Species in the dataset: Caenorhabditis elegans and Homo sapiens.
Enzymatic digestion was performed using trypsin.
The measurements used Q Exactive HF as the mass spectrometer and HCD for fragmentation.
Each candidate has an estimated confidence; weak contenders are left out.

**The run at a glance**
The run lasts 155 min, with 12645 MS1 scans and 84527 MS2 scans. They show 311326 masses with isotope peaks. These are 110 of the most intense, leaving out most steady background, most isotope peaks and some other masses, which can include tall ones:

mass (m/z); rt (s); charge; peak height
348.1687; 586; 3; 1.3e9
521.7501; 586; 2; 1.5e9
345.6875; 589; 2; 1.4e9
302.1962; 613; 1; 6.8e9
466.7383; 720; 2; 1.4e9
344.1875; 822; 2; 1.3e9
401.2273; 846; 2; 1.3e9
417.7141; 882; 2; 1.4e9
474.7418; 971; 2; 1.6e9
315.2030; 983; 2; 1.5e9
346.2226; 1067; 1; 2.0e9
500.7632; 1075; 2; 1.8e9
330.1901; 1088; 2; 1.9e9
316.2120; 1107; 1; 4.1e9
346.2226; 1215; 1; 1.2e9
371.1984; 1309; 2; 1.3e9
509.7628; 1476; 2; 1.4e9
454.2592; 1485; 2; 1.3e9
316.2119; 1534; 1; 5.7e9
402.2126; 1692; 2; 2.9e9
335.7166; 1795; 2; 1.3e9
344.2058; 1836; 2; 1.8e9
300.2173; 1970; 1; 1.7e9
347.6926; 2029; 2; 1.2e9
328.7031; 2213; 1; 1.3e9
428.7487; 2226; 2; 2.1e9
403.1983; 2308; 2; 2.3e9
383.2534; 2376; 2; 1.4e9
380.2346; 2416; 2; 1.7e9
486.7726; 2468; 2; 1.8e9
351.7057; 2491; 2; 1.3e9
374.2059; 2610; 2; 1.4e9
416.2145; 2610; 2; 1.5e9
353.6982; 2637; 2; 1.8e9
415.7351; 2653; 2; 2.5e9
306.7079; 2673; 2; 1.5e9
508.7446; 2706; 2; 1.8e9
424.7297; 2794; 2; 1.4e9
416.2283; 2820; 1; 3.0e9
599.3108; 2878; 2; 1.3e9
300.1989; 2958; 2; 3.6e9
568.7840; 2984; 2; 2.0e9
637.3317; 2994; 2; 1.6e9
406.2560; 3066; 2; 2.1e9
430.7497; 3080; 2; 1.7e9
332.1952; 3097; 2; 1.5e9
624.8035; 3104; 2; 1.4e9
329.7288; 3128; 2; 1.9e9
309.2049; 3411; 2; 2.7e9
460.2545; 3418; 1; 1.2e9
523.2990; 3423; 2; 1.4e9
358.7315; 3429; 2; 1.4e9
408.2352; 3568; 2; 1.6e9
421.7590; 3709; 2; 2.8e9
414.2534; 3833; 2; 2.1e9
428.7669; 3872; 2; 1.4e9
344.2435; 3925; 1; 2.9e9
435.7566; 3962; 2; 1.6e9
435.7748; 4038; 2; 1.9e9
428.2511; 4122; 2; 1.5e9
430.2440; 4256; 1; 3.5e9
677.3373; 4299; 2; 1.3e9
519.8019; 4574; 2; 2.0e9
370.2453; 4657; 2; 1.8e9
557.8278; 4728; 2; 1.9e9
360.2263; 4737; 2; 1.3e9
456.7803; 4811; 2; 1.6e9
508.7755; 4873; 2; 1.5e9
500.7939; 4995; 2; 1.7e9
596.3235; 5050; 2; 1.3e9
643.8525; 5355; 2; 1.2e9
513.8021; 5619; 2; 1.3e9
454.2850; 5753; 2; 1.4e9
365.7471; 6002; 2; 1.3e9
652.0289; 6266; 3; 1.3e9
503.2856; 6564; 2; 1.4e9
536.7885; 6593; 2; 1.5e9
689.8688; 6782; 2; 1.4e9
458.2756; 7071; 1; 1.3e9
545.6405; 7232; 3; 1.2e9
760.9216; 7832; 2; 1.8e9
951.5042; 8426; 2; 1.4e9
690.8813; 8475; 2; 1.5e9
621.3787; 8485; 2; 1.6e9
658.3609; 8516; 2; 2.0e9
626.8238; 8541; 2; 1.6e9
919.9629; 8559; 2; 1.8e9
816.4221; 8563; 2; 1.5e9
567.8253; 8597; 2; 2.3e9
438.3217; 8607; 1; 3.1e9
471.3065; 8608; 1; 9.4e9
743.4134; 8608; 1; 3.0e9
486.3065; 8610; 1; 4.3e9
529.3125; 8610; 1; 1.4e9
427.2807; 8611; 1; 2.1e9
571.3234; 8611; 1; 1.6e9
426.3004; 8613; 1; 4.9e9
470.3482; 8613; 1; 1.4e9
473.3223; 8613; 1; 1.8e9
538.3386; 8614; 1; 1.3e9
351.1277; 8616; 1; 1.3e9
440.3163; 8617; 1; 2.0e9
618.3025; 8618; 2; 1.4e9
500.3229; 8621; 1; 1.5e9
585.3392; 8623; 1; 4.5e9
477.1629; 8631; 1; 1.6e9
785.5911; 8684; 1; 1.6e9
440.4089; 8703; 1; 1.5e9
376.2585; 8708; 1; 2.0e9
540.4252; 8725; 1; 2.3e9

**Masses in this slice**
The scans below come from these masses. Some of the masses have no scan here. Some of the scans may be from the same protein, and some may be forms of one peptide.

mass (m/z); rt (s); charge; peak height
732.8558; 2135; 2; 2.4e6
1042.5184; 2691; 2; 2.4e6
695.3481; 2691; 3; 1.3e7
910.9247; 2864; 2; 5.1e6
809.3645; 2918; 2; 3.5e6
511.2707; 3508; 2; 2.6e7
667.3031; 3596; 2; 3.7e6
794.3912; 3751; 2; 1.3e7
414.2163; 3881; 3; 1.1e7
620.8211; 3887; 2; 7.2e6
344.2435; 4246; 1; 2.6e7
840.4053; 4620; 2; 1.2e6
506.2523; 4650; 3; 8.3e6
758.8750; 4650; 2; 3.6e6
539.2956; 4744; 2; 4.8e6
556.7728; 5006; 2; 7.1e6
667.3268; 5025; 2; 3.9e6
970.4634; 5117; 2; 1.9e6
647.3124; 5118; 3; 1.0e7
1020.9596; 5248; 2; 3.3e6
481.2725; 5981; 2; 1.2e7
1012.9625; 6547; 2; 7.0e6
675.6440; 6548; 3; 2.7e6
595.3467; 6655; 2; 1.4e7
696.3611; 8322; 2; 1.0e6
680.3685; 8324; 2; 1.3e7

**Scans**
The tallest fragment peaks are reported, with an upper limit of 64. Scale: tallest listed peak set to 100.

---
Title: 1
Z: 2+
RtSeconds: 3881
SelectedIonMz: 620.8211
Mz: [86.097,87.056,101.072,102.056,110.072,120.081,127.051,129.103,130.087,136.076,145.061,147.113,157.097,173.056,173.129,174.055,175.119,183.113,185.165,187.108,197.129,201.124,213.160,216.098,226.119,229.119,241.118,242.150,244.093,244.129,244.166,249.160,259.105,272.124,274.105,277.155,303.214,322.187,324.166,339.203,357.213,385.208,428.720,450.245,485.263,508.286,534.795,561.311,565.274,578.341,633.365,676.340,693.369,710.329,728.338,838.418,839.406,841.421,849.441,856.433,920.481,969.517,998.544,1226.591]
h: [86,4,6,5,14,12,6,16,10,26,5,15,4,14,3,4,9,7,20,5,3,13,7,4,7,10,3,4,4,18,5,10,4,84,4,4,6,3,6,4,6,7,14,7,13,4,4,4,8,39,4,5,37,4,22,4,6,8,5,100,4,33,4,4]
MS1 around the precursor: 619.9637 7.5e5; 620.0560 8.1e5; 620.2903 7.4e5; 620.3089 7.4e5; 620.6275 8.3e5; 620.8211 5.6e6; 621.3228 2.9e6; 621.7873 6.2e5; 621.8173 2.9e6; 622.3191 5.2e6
Identified fragments:
147.11: y_1 +K
303.21: y_2 +R
578.34: y_4 +QF
693.37: y_5 +D
856.43: y_6 +Y
428.72: y_6^2+
969.52: y_7 +I
485.26: y_7^2+
534.80: y_8^2+ +V
173.06: b_2 +GD
272.12: b_3 +V
385.21: b_4 +I
129.10: y_1-H2O
130.09: y_1-NH3
561.31: y_4-NH3
676.34: y_5-NH3
838.42: y_6-H2O
839.41: y_6-NH3
145.06: a_2
244.13: a_3
357.21: a_4
185.17: VI-CO internal
213.16: VI internal
216.10: DQ-CO internal
244.09: DQ internal
249.16: IY-CO internal
277.16: IY internal
86.10: immonium L/I
101.07: immonium Q
120.08: immonium F
136.08: immonium Y
Likeliest peptide: GDVIYDQFRK [secure]
Protein: Valine--tRNA ligase (glp-4, Q9U1Q4)

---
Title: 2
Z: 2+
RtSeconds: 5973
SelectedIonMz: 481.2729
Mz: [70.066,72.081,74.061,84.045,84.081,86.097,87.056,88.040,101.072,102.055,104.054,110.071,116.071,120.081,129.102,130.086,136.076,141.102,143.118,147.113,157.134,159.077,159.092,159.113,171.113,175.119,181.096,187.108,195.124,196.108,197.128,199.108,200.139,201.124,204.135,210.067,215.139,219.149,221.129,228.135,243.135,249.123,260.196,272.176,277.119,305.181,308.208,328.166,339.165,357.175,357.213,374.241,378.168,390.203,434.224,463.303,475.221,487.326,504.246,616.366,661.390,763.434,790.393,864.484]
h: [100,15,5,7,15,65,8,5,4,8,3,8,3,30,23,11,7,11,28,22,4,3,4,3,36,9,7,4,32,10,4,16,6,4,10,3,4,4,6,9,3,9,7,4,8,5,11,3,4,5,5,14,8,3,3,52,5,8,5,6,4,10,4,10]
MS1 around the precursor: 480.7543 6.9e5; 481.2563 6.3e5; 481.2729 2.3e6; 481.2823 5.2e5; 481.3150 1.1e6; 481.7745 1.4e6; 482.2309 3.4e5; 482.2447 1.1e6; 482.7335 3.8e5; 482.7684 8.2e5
Identified fragments:
147.11: y_1 +K
260.20: y_2 +L
374.24: y_3 +N
487.33: y_4 +I
616.37: y_5 +E
763.43: y_6 +F
864.48: y_7 +T
199.11: b_2 +PT
475.22: b_4 +FE
129.10: y_1-H2O
130.09: y_1-NH3
357.21: y_3-NH3
181.10: b_2-H2O
328.17: b_3-H2O
171.11: a_2
200.14: IN-CO internal
215.14: EI-CO internal
221.13: TF-CO internal
228.14: IN internal
243.14: EI internal
249.12: TF internal
277.12: FE internal
339.17: EIN-H2O internal
357.18: EIN internal
378.17: TFE internal
390.20: FEI internal
504.25: FEIN internal
70.07: immonium P
74.06: immonium T
84.05: immonium E-H2O
84.08: immonium K-NH3
86.10: immonium L/I
87.06: immonium N
102.06: immonium E
120.08: immonium F
Likeliest peptide: PTFEINLK [secure]
Protein: Valine--tRNA ligase (glp-4, Q9U1Q4)

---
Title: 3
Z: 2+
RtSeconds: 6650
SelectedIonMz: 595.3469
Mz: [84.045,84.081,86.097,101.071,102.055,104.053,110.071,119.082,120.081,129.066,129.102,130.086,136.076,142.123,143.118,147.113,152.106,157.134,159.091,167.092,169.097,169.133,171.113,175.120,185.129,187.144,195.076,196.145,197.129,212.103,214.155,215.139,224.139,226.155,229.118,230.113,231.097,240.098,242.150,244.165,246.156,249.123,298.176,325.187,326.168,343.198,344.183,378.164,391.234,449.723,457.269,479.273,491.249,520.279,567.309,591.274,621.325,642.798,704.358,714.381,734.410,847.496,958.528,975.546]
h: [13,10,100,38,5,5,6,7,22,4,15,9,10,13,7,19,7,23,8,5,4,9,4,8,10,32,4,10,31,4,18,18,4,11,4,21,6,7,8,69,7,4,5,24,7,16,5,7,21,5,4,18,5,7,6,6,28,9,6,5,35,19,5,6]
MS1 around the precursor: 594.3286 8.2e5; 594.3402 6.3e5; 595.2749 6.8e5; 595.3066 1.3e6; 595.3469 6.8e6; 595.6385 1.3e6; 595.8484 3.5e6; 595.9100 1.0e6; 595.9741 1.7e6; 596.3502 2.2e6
Identified fragments:
147.11: y_1 +K
244.17: y_2 +P
391.23: y_3 +F
520.28: y_4 +E
621.33: y_5 +T
734.41: y_6 +I
847.50: y_7 +I
975.55: y_8 +Q
215.14: b_2 +LT
343.20: b_3 +Q
129.10: y_1-H2O
130.09: y_1-NH3
226.16: y_2-H2O
958.53: y_8-NH3
479.27: y_8-H2O^2+
197.13: b_2-H2O
325.19: b_3-H2O
326.17: b_3-NH3
187.14: a_2
212.10: TQ-H2O internal
214.16: QI-CO internal
230.11: TQ internal
231.10: TE internal
242.15: QI internal
344.18: ITE internal
378.16: TEF internal
457.27: IITE internal
491.25: ITEF internal
84.05: immonium E-H2O
84.08: immonium K-NH3
86.10: immonium L/I
101.07: immonium Q
102.06: immonium E
120.08: immonium F
Likeliest peptide: LTQIITEFPK [secure]
Protein: Nucleolar GTP-binding protein 1 (nog-1, O44411)

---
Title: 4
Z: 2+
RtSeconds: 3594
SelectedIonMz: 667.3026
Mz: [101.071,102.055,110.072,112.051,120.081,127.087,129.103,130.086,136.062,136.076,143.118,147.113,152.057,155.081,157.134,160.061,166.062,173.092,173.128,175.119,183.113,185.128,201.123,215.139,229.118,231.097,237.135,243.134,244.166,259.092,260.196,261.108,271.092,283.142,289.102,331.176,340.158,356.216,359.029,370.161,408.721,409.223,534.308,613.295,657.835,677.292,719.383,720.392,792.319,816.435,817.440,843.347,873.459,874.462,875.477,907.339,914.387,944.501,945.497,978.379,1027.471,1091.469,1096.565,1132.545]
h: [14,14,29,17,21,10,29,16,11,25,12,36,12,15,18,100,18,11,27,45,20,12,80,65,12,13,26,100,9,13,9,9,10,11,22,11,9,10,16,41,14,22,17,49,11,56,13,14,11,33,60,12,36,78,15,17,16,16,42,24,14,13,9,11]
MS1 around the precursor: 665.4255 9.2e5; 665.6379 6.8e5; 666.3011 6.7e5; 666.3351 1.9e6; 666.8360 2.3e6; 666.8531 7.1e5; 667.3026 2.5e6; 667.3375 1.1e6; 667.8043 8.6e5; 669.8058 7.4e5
Identified fragments:
175.12: y_1 +R
677.29: y_5
792.32: y_6 +D
907.34: y_7 +D
978.38: y_8 +A
1091.47: y_9 +I
243.13: b_2 +IE
356.22: b_3 +I
613.30: y_5-CH4SO
843.35: y_7-CH4SO
914.39: y_8-CH4SO
1027.47: y_9-CH4SO
215.14: a_2
102.06: immonium E
Likeliest peptide: IEIADDPEM[Oxidation]ER [secure]
Protein: LIM and SH3 domain protein F42H10.3 (F42H10.3, P34416)

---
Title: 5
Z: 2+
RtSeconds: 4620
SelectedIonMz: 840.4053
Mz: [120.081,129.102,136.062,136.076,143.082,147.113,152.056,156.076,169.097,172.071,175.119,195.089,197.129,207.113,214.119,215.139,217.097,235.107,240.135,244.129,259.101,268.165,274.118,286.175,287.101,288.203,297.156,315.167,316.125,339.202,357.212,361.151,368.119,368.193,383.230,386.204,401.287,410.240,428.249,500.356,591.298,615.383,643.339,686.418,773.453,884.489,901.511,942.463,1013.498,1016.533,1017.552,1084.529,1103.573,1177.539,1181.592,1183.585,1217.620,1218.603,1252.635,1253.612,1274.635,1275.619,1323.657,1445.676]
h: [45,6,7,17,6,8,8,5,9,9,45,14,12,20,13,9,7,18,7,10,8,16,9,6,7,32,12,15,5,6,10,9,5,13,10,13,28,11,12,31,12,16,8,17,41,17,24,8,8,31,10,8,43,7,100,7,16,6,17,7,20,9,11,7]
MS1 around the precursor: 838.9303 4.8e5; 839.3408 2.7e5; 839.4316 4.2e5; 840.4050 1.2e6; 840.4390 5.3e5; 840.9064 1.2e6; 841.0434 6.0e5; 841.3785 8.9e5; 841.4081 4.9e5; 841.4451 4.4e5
Identified fragments:
175.12: y_1 +R
288.20: y_2 +L
401.29: y_3 +I
500.36: y_4 +V
615.38: y_5 +D
686.42: y_6 +A
773.45: y_7 +S
901.51: y_8 +Q
1016.53: y_9 +D
1103.57: y_10 +S
1217.62: y_11 +N
1274.64: y_12 +G
235.11: b_2 +FS
884.49: y_8-NH3
217.10: b_2-H2O
274.12: b_3-H2O
207.11: a_2
172.07: GN internal
259.10: SGN internal
316.13: SGNG internal
120.08: immonium F
Likeliest peptide: FSGNGNSDQSADVILR [secure]
Protein: Basement membrane proteoglycan (unc-52, Q06561)

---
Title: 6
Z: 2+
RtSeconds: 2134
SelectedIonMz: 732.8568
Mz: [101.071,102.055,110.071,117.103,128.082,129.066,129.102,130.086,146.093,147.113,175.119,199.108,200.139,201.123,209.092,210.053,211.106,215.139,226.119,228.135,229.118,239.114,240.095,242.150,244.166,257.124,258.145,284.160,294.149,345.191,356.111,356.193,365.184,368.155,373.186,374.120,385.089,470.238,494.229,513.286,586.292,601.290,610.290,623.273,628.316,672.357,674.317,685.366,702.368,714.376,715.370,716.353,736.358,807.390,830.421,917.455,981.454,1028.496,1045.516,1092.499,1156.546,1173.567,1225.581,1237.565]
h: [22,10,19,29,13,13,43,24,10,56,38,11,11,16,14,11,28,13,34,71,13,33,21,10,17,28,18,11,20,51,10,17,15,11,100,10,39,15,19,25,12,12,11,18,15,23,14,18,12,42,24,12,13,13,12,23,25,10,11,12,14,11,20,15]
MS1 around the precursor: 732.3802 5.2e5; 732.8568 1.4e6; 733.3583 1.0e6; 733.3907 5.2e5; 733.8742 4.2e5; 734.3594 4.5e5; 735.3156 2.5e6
Identified fragments:
147.11: y_1 +K
294.15: y_2 +M[Oxidation]
365.18: y_3 +A
494.23: y_4 +E
623.27: y_5 +E
736.36: y_6 +L
807.39: y_7 +A
981.45: y_9 +SS
1237.57: y_11 +QQ
228.14: b_2 +VQ
356.19: b_3 +Q
129.10: y_1-H2O
130.09: y_1-NH3
672.36: y_6-CH4SO
917.46: y_9-CH4SO
1045.52: y_10-CH4SO
1092.50: y_10-NH3
610.29: y_11-H2O^2+
674.32: y_12-H2O^2+
211.11: b_2-NH3
200.14: a_2
101.07: immonium Q
102.06: immonium E
Likeliest peptide: VQQQSSALEEAM[Oxidation]K [secure]
Protein: Cysteine--tRNA ligase, cytoplasmic (cars-1, O76618)

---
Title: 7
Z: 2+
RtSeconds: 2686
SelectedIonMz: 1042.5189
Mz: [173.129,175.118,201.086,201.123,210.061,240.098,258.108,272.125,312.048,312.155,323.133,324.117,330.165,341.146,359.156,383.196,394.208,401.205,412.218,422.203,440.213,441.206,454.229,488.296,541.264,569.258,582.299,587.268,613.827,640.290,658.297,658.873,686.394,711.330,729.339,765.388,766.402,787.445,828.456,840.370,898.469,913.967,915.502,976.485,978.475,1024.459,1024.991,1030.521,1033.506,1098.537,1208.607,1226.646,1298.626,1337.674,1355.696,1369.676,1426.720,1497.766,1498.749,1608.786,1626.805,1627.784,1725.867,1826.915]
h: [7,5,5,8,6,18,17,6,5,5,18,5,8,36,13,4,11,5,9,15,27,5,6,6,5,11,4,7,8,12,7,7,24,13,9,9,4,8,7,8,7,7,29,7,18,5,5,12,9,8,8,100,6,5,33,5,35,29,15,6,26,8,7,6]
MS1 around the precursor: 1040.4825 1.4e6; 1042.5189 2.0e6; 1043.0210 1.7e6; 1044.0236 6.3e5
Identified fragments:
488.30: y_4
686.39: y_6 +PT
787.45: y_7 +T
915.50: y_8 +Q
1030.52: y_9 +D
1226.65: y_11 +PV
613.83: y_11^2+
1355.70: y_12 +E
1426.72: y_13 +A
1497.77: y_14 +A
1626.81: y_15 +E
1725.87: y_16 +V
1826.92: y_17 +T
913.97: y_17^2+
258.11: b_2 +EQ
359.16: b_3 +T
587.27: b_5 +VE
658.30: b_6 +A
729.34: b_7 +A
898.47: y_8-NH3
1337.67: y_12-H2O
1608.79: y_15-H2O
240.10: b_2-H2O
341.15: b_3-H2O
440.21: b_4-H2O
569.26: b_5-H2O
640.29: b_6-H2O
711.33: b_7-H2O
840.37: b_8-H2O
1033.51: precursor-H2O^2+
173.13: TV-CO internal
201.09: EA internal
201.12: TV internal
272.13: EAA internal
312.16: PVD internal
330.17: TVE internal
401.21: TVEA internal
541.26: PVDQT internal
Likeliest peptide: EQTVEAAEPVDQTPTGQRK [secure]
Protein: Valine--tRNA ligase (glp-4, Q9U1Q4)

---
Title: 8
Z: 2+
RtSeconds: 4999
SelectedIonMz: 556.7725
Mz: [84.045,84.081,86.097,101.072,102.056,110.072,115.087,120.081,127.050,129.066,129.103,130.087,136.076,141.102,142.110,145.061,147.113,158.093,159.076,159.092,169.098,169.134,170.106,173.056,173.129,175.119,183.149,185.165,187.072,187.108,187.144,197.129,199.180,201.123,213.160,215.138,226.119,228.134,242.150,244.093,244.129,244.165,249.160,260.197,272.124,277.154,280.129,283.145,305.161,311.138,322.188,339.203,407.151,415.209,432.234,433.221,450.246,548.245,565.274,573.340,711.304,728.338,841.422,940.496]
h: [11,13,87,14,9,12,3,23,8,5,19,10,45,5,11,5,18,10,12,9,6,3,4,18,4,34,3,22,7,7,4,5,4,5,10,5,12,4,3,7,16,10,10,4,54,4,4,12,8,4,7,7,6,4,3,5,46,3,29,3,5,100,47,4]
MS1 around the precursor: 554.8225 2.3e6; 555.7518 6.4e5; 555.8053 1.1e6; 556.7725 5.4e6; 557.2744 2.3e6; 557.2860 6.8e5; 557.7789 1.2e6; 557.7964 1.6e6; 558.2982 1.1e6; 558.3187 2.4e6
Against scan 1, the neutral mass is about 128.10 Da lighter. The peaks in common include that scan's b_2 and b_3. Shifted by that mass: scan 1's y_2 to 175.12 (y_1 here), y_4 to 450.25 (y_3 here), y_5 to 565.27 (y_4 here), y_6 to 728.34 (y_5 here), y_7 to 841.42 (y_6 here).
Identified fragments:
175.12: y_1 +R
322.19: y_2 +F
450.25: y_3 +Q
565.27: y_4 +D
728.34: y_5 +Y
841.42: y_6 +I
940.50: y_7 +V
173.06: b_2 +GD
272.12: b_3 +V
158.09: y_1-NH3
305.16: y_2-NH3
432.23: y_3-H2O
433.22: y_3-NH3
548.25: y_4-NH3
711.30: y_5-NH3
145.06: a_2
244.13: a_3
185.17: VI-CO internal
213.16: VI internal
244.09: DQ internal
249.16: IY-CO internal
277.15: IY internal
84.05: immonium Q-NH3
86.10: immonium L/I
101.07: immonium Q
120.08: immonium F
136.08: immonium Y
Likeliest peptide: GDVIYDQFR [secure]
Protein: Valine--tRNA ligase (glp-4, Q9U1Q4)

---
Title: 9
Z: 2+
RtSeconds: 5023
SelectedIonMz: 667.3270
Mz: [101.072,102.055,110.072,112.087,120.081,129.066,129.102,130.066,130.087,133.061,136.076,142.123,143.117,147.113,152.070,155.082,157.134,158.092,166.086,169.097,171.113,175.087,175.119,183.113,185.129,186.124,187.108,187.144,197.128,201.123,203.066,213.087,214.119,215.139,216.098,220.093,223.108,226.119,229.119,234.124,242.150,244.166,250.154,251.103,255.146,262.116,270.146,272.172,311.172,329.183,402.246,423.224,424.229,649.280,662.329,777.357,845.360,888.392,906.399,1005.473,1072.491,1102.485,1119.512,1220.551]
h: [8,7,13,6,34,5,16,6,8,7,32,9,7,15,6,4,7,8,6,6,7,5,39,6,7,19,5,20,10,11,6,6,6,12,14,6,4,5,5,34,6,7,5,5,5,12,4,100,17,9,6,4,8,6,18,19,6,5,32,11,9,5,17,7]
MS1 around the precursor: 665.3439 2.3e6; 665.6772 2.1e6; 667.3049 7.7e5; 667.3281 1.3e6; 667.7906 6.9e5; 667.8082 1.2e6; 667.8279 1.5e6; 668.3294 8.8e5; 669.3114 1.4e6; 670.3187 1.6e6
Identified fragments:
175.12: y_1 +R
662.33: y_5
777.36: y_6 +D
906.40: y_7 +E
1005.47: y_8 +V
1119.51: y_9 +N
1220.55: y_10 +T
215.14: b_2 +IT
329.18: b_3 +N
158.09: y_1-NH3
888.39: y_7-H2O
1102.49: y_9-NH3
197.13: b_2-H2O
311.17: b_3-H2O
187.14: a_2
102.06: immonium E
112.09: immonium R-NH3
Likeliest peptide: ITNVEDC[Carbamidomethyl]VLN[Deamidated]R [probable]
Protein: Nucleolar GTP-binding protein 1 (nog-1, O44411)

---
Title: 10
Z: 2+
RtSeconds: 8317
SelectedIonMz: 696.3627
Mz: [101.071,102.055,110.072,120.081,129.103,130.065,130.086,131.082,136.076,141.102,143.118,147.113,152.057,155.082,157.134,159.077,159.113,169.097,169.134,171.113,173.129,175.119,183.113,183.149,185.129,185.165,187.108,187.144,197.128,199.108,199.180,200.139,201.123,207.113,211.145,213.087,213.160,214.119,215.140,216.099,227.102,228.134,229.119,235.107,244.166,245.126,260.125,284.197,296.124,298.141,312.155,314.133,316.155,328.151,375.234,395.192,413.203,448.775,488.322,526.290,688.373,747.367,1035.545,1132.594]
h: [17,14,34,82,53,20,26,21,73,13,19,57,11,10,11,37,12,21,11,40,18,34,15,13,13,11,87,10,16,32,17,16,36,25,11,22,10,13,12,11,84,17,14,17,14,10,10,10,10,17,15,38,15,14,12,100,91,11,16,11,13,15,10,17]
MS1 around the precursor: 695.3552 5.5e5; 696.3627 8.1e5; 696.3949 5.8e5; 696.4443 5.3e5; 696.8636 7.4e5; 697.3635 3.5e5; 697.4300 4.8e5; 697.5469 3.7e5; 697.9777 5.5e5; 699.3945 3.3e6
Identified fragments:
175.12: y_1 +R
375.23: y_3 +LS
488.32: y_4 +I
1035.55: y_8
1132.59: y_9 +P
159.08: b_2 +SA
260.13: b_3 +T
245.13: y_2-NH3
688.37: y_5-H2O
131.08: a_2
Likeliest peptide: SATPTDLW[Dioxidation]ILSR [outside chance]
Protein: Valine--tRNA ligase (glp-4, Q9U1Q4), if the peptide is right

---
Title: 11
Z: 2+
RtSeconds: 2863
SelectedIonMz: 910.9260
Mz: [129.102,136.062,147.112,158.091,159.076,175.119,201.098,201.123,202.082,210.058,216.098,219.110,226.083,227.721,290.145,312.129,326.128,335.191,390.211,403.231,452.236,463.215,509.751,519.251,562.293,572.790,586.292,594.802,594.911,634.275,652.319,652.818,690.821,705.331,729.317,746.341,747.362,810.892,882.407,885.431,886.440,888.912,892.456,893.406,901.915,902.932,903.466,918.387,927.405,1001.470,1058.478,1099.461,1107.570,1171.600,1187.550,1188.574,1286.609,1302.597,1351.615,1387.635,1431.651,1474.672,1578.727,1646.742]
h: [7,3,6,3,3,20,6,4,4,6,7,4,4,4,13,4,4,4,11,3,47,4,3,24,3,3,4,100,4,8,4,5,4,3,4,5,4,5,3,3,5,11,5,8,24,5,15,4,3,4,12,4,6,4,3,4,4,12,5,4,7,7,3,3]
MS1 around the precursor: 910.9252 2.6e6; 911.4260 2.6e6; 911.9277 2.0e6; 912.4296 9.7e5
Identified fragments:
175.12: y_1 +R
390.21: y_3 +NT
519.25: y_4 +E
634.28: y_5 +D
903.47: y_7 +LR
509.75: y_8^2+ +D
1188.57: y_10 +LG
594.80: y_10^2+
652.32: y_11^2+ +D
882.41: y_16^2+
202.08: b_3 +GGS
746.34: b_8
918.39: b_10 +GD
1187.55: b_12 +LR
1302.60: b_13 +D
1431.65: b_14 +E
1646.74: b_16 +NT
158.09: y_1-NH3
886.44: y_7-NH3
1001.47: y_8-NH3
1058.48: y_9-NH3
586.29: y_10-NH3^2+
1286.61: y_11-NH3
1387.64: y_12-NH3
1474.67: y_13-NH3
312.13: b_4-H2O
729.32: b_8-NH3
901.92: precursor-H2O^2+
216.10: SQ internal
652.82: y_11^2+ isotope
Likeliest peptide: GGSQSTDLGDLRDENTR [secure]
Protein: Nucleolar GTP-binding protein 1 (nog-1, O44411)

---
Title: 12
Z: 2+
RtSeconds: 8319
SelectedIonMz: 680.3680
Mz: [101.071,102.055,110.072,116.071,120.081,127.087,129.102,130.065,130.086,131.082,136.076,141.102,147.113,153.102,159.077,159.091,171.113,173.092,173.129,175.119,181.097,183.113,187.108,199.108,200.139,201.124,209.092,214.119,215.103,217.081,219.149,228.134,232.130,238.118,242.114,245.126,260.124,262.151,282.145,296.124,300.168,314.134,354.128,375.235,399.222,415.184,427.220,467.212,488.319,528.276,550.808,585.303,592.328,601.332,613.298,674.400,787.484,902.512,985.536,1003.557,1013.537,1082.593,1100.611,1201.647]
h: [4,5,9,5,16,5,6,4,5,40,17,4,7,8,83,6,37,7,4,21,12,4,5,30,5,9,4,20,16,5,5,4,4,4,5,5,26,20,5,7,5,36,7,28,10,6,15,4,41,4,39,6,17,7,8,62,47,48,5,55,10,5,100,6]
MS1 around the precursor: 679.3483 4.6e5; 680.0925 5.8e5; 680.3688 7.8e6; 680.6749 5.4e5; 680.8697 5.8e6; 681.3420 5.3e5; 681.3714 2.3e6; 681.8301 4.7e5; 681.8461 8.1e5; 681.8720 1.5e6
Identified fragments:
175.12: y_1 +R
262.15: y_2 +S
375.24: y_3 +L
488.32: y_4 +I
674.40: y_5 +W
787.48: y_6 +L
902.51: y_7 +D
1003.56: y_8 +T
1100.61: y_9 +P
550.81: y_9^2+
1201.65: y_10 +T
601.33: y_10^2+
159.08: b_2 +SA
260.12: b_3 +T
245.13: y_2-NH3
1082.59: y_9-H2O
592.33: y_10-H2O^2+
242.11: b_3-H2O
131.08: a_2
232.13: a_3
171.11: TP-CO internal
173.09: AT internal
173.13: LS-CO internal
181.10: TP-H2O internal
183.11: LS-H2O internal
199.11: TP internal
201.12: LS internal
217.08: TD internal
296.12: PTD-H2O internal
314.13: PTD internal
415.18: TPTD internal
427.22: PTDL internal
613.30: PTDLW internal
159.09: immonium W
Likeliest peptide: SATPTDLWILSR [secure]
Protein: Valine--tRNA ligase (glp-4, Q9U1Q4)

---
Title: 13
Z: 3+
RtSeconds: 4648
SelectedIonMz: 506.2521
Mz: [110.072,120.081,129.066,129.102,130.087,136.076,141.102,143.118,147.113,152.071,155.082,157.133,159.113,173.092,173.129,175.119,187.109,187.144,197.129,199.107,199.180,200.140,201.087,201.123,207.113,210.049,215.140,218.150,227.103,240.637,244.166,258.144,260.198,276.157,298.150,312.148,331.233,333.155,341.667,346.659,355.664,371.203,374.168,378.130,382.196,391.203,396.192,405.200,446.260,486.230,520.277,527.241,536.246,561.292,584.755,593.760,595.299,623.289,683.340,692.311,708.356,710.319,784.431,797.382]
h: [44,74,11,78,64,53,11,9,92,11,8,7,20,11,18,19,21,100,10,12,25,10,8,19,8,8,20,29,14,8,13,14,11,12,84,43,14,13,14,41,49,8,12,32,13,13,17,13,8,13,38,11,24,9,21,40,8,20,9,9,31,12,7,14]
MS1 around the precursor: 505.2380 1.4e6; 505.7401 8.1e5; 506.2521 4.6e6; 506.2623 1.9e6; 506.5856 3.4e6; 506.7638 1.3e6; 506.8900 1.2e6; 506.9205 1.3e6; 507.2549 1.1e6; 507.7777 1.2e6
Identified fragments:
147.11: y_1 +K
218.15: y_2 +A
331.23: y_3 +L
446.26: y_4 +D
561.29: y_5 +D
708.36: y_6 +F
371.20: b_3 +DVR
486.23: b_4 +D
623.29: b_5 +H
312.15: b_5^2+
710.32: b_6 +S
355.66: b_6^2+
405.20: b_7^2+ +V
536.25: b_9^2+ +FD
593.76: b_10^2+ +D
129.10: y_1-H2O
130.09: y_1-NH3
200.14: y_2-H2O
201.12: y_2-NH3
692.31: b_6-H2O
346.66: b_6-H2O^2+
396.19: b_7-H2O^2+
527.24: b_9-H2O^2+
584.76: b_10-H2O^2+
187.11: a_2
378.13: FDD internal
110.07: immonium H
120.08: immonium F
Likeliest peptide: DVRDHSVFDDLAK [secure]
Protein: Cysteine--tRNA ligase, cytoplasmic (cars-1, O76618)

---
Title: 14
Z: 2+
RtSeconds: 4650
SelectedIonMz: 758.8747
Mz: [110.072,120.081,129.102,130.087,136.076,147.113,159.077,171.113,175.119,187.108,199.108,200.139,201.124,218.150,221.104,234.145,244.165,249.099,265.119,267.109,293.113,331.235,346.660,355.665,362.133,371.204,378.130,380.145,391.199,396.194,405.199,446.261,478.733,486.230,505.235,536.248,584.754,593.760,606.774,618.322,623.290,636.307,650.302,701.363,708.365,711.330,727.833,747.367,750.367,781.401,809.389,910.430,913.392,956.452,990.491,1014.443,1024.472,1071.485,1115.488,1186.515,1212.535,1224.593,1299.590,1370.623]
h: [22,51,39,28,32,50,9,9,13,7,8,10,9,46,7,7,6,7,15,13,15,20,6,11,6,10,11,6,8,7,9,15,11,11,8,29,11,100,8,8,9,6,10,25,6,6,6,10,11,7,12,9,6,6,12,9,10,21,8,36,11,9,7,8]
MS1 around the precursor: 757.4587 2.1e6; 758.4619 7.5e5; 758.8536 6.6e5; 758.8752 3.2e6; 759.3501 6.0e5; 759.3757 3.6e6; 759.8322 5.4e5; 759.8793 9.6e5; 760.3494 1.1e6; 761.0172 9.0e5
Same neutral mass as scan 13, in a different charge state and at about the same time. Recurring here: scan 13's b_6^2+, b_7^2+, b_9^2+, b_10^2+, y_1, y_2, y_3 and y_4.
Identified fragments:
147.11: y_1 +K
218.15: y_2 +A
331.24: y_3 +L
446.26: y_4 +D
701.36: y_12^2+
371.20: b_3 +DVR
486.23: b_4 +D
623.29: b_5 +H
355.67: b_6^2+ +S
809.39: b_7 +V
405.20: b_7^2+
956.45: b_8 +F
478.73: b_8^2+
1071.49: b_9 +D
536.25: b_9^2+
1186.52: b_10 +D
593.76: b_10^2+
1299.59: b_11 +L
650.30: b_11^2+
1370.62: b_12 +A
129.10: y_1-H2O
130.09: y_1-NH3
200.14: y_2-H2O
201.12: y_2-NH3
346.66: b_6-H2O^2+
396.19: b_7-H2O^2+
584.75: b_10-H2O^2+
187.11: a_2
781.40: a_7
750.37: precursor-NH3^2+
378.13: FDD internal
110.07: immonium H
120.08: immonium F
Likeliest peptide: DVRDHSVFDDLAK [secure]
Protein: Cysteine--tRNA ligase, cytoplasmic (cars-1, O76618)
Further peaks fit a co-eluting peptide: YESLNYEISENR, 2+, precursor 758.85. Ions: y_1 175.12, b_2 293.11, b_3 380.15, y_4 505.24, y_5 618.32, y_6 747.37, y_7 910.43, y_8 1024.47, y_10 1224.59

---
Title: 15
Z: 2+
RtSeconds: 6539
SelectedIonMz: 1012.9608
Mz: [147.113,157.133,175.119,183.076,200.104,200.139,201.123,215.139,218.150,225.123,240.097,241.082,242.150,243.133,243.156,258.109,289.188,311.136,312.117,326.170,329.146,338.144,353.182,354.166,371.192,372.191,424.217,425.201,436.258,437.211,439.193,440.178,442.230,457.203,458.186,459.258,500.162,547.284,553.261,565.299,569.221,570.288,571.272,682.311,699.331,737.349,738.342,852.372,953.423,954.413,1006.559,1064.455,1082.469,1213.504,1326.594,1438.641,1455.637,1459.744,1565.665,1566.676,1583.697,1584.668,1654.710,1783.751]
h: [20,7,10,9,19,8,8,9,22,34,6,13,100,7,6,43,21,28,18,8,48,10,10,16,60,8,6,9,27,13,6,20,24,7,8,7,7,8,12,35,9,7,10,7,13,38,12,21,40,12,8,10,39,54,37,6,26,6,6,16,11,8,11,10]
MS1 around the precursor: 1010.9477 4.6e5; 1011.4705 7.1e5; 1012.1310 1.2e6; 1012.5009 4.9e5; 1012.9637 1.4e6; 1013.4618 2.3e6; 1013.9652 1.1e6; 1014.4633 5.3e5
Identified fragments:
147.11: y_1 +K
218.15: y_2 +A
289.19: y_3 +A
436.26: y_4 +F
565.30: y_5 +E
737.35: y_7 +GD
852.37: y_8 +D
953.42: y_9 +T
1082.47: y_10 +E
1213.50: y_11 +M
1326.59: y_12 +L
1455.64: y_13 +E
1583.70: y_14 +Q
1654.71: y_15 +A
242.15: b_2 +LQ
371.19: b_3 +E
442.23: b_4 +A
570.29: b_5 +Q
699.33: b_6 +E
200.14: y_2-H2O
201.12: y_2-NH3
547.28: y_5-H2O
1064.46: y_10-H2O
1565.67: y_14-H2O
1566.68: y_14-NH3
225.12: b_2-NH3
353.18: b_3-H2O
354.17: b_3-NH3
424.22: b_4-H2O
425.20: b_4-NH3
553.26: b_5-NH3
682.31: b_6-NH3
200.10: AQ internal
215.14: EL-CO internal
240.10: QE-H2O internal
243.13: EL internal
258.11: QE internal
311.14: QEA-H2O internal
329.15: QEA internal
457.20: QEAQ internal
458.19: EAQE internal
Likeliest peptide: LQEAQELMETDGDEFAAK [secure]
Protein: Nucleolar GTP-binding protein 1 (nog-1, O44411)

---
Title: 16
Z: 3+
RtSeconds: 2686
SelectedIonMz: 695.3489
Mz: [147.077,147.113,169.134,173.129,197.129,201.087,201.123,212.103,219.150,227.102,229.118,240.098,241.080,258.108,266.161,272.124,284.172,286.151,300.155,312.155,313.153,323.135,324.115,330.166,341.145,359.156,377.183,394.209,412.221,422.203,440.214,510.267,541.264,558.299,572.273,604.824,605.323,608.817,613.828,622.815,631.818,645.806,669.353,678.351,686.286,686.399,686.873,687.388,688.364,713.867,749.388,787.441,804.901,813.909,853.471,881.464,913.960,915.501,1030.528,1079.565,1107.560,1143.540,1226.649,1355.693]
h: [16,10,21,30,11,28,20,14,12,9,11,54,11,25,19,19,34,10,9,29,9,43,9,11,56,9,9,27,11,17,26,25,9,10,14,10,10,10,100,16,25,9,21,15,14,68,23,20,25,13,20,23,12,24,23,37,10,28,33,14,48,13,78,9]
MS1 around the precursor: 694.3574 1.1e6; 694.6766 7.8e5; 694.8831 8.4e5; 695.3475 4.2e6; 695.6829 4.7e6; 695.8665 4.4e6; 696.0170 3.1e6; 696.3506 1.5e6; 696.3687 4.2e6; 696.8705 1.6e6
Same neutral mass as scan 7, in a different charge state and at about the same time. Shared peaks include that scan's y_6, y_7, y_8, y_9, y_11, y_11^2+, y_12 and y_17^2+.
Identified fragments:
147.11: y_1 +K
686.40: y_6
787.44: y_7 +T
915.50: y_8 +Q
1030.53: y_9 +D
1226.65: y_11 +PV
613.83: y_11^2+
1355.69: y_12 +E
678.35: y_12^2+
713.87: y_13^2+ +A
749.39: y_14^2+ +A
813.91: y_15^2+ +E
913.96: y_17^2+ +TV
258.11: b_2 +EQ
359.16: b_3 +T
604.82: y_11-H2O^2+
804.90: y_15-H2O^2+
240.10: b_2-H2O
241.08: b_2-NH3
341.15: b_3-H2O
440.21: b_4-H2O
169.13: PV-CO internal
173.13: TV-CO internal
197.13: PV internal
201.09: EA internal
201.12: TV internal
227.10: EP internal
229.12: VE internal
272.12: EAA internal
300.16: VEA internal
312.16: PVD internal
330.17: TVE internal
541.26: PVDQT internal
605.32: y_11-H2O^2+ isotope
Likeliest peptide: EQTVEAAEPVDQTPTGQRK [secure]
Protein: Valine--tRNA ligase (glp-4, Q9U1Q4)

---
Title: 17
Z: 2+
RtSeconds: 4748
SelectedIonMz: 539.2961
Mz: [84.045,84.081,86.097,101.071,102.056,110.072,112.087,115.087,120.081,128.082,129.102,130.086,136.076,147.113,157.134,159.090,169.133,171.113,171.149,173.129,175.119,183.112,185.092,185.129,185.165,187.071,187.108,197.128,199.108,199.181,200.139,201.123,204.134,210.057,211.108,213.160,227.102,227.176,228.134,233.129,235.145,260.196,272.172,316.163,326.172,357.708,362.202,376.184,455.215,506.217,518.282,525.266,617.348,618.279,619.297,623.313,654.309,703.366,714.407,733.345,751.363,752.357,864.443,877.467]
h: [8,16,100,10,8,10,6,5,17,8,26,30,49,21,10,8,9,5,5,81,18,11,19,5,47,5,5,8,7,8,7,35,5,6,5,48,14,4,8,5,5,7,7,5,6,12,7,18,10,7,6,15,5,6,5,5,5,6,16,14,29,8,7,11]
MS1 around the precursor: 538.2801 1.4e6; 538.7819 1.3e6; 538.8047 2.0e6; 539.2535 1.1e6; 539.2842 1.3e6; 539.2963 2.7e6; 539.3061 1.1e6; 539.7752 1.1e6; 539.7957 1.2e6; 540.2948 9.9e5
Identified fragments:
147.11: y_1 +K
260.20: y_2 +L
518.28: y_4 +EE
617.35: y_5 +V
714.41: y_6 +P
357.71: y_6^2+
877.47: y_7 +Y
201.12: b_2 +TV
129.10: y_1-H2O
130.09: y_1-NH3
183.11: b_2-H2O
173.13: a_2
169.13: PV-CO internal
197.13: PV internal
326.17: PVE internal
455.22: PVEE internal
84.05: immonium E-H2O
84.08: immonium K-NH3
86.10: immonium L/I
102.06: immonium E
136.08: immonium Y
Likeliest peptide: TVYPVEELK [secure]
Protein: LIM and SH3 domain protein F42H10.3 (F42H10.3, P34416)

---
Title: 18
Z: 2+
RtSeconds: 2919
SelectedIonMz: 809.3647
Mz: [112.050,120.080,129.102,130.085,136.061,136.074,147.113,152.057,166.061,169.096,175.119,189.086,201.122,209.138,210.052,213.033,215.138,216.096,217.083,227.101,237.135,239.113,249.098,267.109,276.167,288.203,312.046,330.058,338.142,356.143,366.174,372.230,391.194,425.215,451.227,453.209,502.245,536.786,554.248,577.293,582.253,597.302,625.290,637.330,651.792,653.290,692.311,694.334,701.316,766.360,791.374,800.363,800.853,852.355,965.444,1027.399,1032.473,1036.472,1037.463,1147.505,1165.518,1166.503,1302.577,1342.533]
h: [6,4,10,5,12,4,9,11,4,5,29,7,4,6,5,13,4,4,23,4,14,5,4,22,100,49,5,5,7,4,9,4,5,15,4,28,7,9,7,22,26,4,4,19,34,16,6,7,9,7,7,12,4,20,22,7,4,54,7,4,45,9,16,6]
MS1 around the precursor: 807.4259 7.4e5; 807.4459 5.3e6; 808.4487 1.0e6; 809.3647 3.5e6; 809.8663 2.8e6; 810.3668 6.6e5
Identified fragments:
175.12: y_1 +R
276.17: y_2 +T
391.19: y_3 +D
577.29: y_5 +SV
852.36: y_7 +C[Carbamidomethyl]D
965.44: y_8 +L
1036.47: y_9 +A
1165.52: y_10 +E
1302.58: y_11 +H
651.79: y_11^2+
217.08: b_2 +SE
453.21: b_4 +VH
582.25: b_5 +E
653.29: b_6 +A
1147.51: y_10-H2O
189.09: a_2
425.22: a_4
800.36: precursor-H2O^2+
800.85: precursor-NH3^2+
209.14: VH-CO internal
237.14: VH internal
239.11: HE-CO internal
249.10: HE-H2O internal
267.11: HE internal
451.23: HEAL internal
Likeliest peptide: SEVHEALC[Carbamidomethyl]DSVDTR [secure]
Protein: Cysteine--tRNA ligase, cytoplasmic (cars-1, O76618)

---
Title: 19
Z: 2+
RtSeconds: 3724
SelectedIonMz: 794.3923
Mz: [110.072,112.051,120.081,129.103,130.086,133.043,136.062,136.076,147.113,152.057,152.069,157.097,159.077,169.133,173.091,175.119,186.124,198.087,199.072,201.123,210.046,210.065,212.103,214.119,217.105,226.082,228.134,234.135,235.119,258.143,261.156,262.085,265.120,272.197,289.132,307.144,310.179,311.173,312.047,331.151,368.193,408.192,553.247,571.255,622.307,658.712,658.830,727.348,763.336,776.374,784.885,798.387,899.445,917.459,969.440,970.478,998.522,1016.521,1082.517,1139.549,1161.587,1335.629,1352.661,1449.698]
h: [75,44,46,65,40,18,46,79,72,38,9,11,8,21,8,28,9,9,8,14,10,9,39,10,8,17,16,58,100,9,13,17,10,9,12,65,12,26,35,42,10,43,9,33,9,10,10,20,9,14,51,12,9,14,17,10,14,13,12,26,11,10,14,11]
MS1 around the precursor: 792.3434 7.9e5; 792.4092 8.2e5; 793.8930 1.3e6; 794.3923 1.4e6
Identified fragments:
147.11: y_1 +K
307.14: y_2 +C[Carbamidomethyl]
408.19: y_3 +T
571.26: y_4 +Y
727.35: y_6 +GV
798.39: y_7 +A
969.44: y_9 +GN
1082.52: y_10 +L
1139.55: y_11 +G
1352.66: y_13 +NV
1449.70: y_14 +P
235.12: b_2 +HP
917.46: b_10
1016.52: b_11 +V
129.10: y_1-H2O
130.09: y_1-NH3
289.13: y_2-H2O
553.25: y_4-H2O
1335.63: y_13-NH3
217.11: b_2-H2O
331.15: b_3-H2O
899.45: b_10-H2O
998.52: b_11-H2O
1161.59: b_12-H2O
784.89: precursor-H2O^2+
157.10: VG internal
186.12: NV-CO internal
212.10: PN internal
214.12: NV internal
228.13: GLG internal
262.09: TC[Carbamidomethyl] internal
265.12: YT internal
311.17: PNV internal
368.19: PNVG internal
110.07: immonium H
133.04: immonium C(cam)
136.08: immonium Y
Likeliest peptide: HPNVGLGNAGVYTC[Carbamidomethyl]K as its M+1 isotope [secure]
Protein: Basement membrane proteoglycan (unc-52, Q06561)

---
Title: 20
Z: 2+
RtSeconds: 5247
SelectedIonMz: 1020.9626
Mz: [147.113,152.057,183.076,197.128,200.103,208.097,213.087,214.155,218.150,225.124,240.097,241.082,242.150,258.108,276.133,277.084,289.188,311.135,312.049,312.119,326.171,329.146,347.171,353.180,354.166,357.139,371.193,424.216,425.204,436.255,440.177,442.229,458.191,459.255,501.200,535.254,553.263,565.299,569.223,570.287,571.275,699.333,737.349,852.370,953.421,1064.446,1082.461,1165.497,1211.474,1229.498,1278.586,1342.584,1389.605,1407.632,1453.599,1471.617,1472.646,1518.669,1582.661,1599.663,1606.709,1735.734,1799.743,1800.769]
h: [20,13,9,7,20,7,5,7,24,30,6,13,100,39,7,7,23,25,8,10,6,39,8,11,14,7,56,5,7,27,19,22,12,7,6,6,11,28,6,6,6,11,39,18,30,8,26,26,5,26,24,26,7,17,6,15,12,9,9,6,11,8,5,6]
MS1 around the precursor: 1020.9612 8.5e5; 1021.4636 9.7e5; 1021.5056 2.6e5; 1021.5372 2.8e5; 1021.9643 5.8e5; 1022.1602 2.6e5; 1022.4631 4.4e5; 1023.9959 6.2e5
Relative to scan 15, this peptide measures about 16.00 Da heavier. Recurring here: scan 15's y_2, y_3, y_4, y_5, y_7, y_8, y_9 and y_10. Moved by the same mass: scan 15's y_11 to 1229.50, y_12 to 1342.58, y_13 to 1471.62.
Identified fragments:
147.11: y_1 +K
218.15: y_2 +A
289.19: y_3 +A
436.26: y_4 +F
565.30: y_5 +E
737.35: y_7 +GD
852.37: y_8 +D
953.42: y_9 +T
1082.46: y_10 +E
1229.50: y_11 +M[Oxidation]
1342.58: y_12 +L
1471.62: y_13 +E
242.15: b_2 +LQ
371.19: b_3 +E
442.23: b_4 +A
570.29: b_5 +Q
699.33: b_6 +E
1064.45: y_10-H2O
1165.50: y_11-CH4SO
1278.59: y_12-CH4SO
1407.63: y_13-CH4SO
1582.66: y_14-NH3
225.12: b_2-NH3
353.18: b_3-H2O
354.17: b_3-NH3
424.22: b_4-H2O
425.20: b_4-NH3
553.26: b_5-NH3
214.16: a_2
200.10: AQ internal
240.10: QE-H2O internal
258.11: QE internal
277.08: M[Oxidation]E internal
311.14: QEA-H2O internal
329.15: QEA internal
458.19: EAQE internal
Likeliest peptide: LQEAQELM[Oxidation]ETDGDEFAAK [secure]
Protein: Nucleolar GTP-binding protein 1 (nog-1, O44411)

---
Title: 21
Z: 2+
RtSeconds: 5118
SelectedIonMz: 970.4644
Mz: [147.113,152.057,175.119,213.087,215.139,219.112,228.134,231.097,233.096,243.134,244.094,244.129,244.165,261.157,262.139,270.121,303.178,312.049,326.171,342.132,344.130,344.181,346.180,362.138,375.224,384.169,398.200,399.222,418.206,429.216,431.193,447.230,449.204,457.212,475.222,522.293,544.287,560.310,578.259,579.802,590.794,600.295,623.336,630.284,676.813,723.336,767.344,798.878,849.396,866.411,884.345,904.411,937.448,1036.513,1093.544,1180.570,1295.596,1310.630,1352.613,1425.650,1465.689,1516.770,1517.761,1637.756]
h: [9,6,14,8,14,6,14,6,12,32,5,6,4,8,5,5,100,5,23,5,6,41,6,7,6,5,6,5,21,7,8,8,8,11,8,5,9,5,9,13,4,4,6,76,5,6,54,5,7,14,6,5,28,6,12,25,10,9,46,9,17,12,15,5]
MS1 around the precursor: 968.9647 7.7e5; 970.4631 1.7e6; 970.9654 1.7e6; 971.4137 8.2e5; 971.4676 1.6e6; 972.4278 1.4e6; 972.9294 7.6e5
Identified fragments:
175.12: y_1 +R
303.18: y_2 +Q
418.21: y_3 +D
630.28: y_5 +PD
767.34: y_6 +H
866.41: y_7 +V
937.45: y_8 +A
1036.51: y_9 +V
1093.54: y_10 +G
1180.57: y_11 +S
590.79: y_11^2+
1295.60: y_12 +D
1352.61: y_13 +G
676.81: y_13^2+
1465.69: y_14 +L
798.88: y_15^2+ +M
849.40: y_16^2+ +T
243.13: b_2 +IE
344.18: b_3 +T
475.22: b_4 +M
904.41: b_9
1310.63: b_13
1637.76: b_16 +PDD
326.17: b_3-H2O
457.21: b_4-H2O
215.14: a_2
447.23: a_4
213.09: PD internal
228.13: GVA internal
231.10: ET internal
233.10: TM internal
244.09: DQ internal
244.13: SGV internal
344.13: ETM-H2O internal
346.18: TML internal
362.14: ETM internal
Likeliest peptide: IETMLGDSGVAVHPDDQR [secure]
Protein: Valine--tRNA ligase (glp-4, Q9U1Q4)

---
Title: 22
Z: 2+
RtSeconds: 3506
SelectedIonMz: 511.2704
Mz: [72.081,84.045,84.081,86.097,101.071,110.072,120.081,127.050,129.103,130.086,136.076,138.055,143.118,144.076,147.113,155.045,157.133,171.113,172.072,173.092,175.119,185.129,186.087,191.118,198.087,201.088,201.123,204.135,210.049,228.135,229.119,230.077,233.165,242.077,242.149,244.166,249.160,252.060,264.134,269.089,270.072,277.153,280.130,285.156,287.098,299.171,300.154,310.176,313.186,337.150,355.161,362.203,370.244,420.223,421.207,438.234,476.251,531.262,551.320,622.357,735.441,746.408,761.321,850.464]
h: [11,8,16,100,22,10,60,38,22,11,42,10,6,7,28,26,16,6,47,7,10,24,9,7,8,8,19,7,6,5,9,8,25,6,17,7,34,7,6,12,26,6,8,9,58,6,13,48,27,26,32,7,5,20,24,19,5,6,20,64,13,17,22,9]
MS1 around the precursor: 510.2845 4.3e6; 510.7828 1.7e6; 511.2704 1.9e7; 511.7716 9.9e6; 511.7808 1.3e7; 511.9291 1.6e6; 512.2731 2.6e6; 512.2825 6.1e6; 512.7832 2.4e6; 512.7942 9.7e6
Identified fragments:
147.11: y_1 +K
310.18: y_2 +Y
438.23: y_3 +Q
551.32: y_4 +L
622.36: y_5 +A
735.44: y_6 +I
850.46: y_7 +D
172.07: b_2 +GN
287.10: b_3 +D
129.10: y_1-H2O
130.09: y_1-NH3
420.22: y_3-H2O
421.21: y_3-NH3
155.05: b_2-NH3
269.09: b_3-H2O
270.07: b_3-NH3
144.08: a_2
157.13: IA-CO internal
185.13: IA internal
201.12: DI-CO internal
229.12: DI internal
230.08: ND internal
242.15: LQ internal
300.15: DIA internal
313.19: ALQ internal
476.25: ALQY internal
84.05: immonium Q-NH3
84.08: immonium K-NH3
86.10: immonium L/I
101.07: immonium Q
136.08: immonium Y
Likeliest peptide: GNDIALQYK [secure]
Protein: Basement membrane proteoglycan (unc-52, Q06561)

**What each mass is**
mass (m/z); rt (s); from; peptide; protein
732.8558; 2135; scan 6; VQQQSSALEEAM[Oxidation]K; cars-1
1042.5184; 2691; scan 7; EQTVEAAEPVDQTPTGQRK; glp-4
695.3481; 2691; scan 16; EQTVEAAEPVDQTPTGQRK; glp-4
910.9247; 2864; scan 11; GGSQSTDLGDLRDENTR; nog-1
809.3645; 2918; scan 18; SEVHEALC[Carbamidomethyl]DSVDTR; cars-1
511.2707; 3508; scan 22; GNDIALQYK; unc-52
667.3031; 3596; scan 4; IEIADDPEM[Oxidation]ER; F42H10.3
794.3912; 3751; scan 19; HPNVGLGNAGVYTC[Carbamidomethyl]K as its M+1 isotope; unc-52
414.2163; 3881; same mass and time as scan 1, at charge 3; GDVIYDQFRK; glp-4
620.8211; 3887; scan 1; GDVIYDQFRK; glp-4
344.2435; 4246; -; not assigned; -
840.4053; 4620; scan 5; FSGNGNSDQSADVILR; unc-52
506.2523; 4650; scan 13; DVRDHSVFDDLAK; cars-1
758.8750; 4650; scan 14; DVRDHSVFDDLAK; cars-1
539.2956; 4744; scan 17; TVYPVEELK; F42H10.3
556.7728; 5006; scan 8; GDVIYDQFR; glp-4
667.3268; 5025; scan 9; ITNVEDC[Carbamidomethyl]VLN[Deamidated]R; nog-1
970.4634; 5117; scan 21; IETMLGDSGVAVHPDDQR; glp-4
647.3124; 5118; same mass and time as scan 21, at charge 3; IETMLGDSGVAVHPDDQR; glp-4
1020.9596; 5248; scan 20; LQEAQELM[Oxidation]ETDGDEFAAK; nog-1
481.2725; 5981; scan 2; PTFEINLK; glp-4
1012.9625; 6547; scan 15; LQEAQELMETDGDEFAAK; nog-1
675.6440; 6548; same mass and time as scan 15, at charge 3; LQEAQELMETDGDEFAAK; nog-1
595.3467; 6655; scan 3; LTQIITEFPK; nog-1
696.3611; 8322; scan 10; SATPTDLW[Dioxidation]ILSR (only a guess); glp-4, if the peptide is right
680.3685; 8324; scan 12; SATPTDLWILSR; glp-4

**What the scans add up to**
- Scans 1, 2, 7, 8, 12, 16 and 21: 6 peptides of Valine--tRNA ligase (glp-4, Q9U1Q4). These scans cover residues 55-73, 207-216, 319-336 and 752-771 of its 1050 residues. Scan 10 may belong here too.
- Scans 3, 9, 11, 15 and 20: 4 peptides of Nucleolar GTP-binding protein 1 (nog-1, O44411). These scans cover residues 63-72, 354-364, 395-412 and 428-444 of its 681 residues.
- Scans 4 and 17: 2 peptides of LIM and SH3 domain protein F42H10.3 (F42H10.3, P34416). These scans cover residues 13-21 and 100-110 of its 335 residues.
- Scans 5, 19 and 22: 3 peptides of Basement membrane proteoglycan (unc-52, Q06561). These scans cover residues 815-839 and 2040-2054 of its 3375 residues.
- Scans 6, 13, 14 and 18: 3 peptides of Cysteine--tRNA ligase, cytoplasmic (cars-1, O76618). These scans cover residues 316-328, 361-373 and 663-676 of its 909 residues.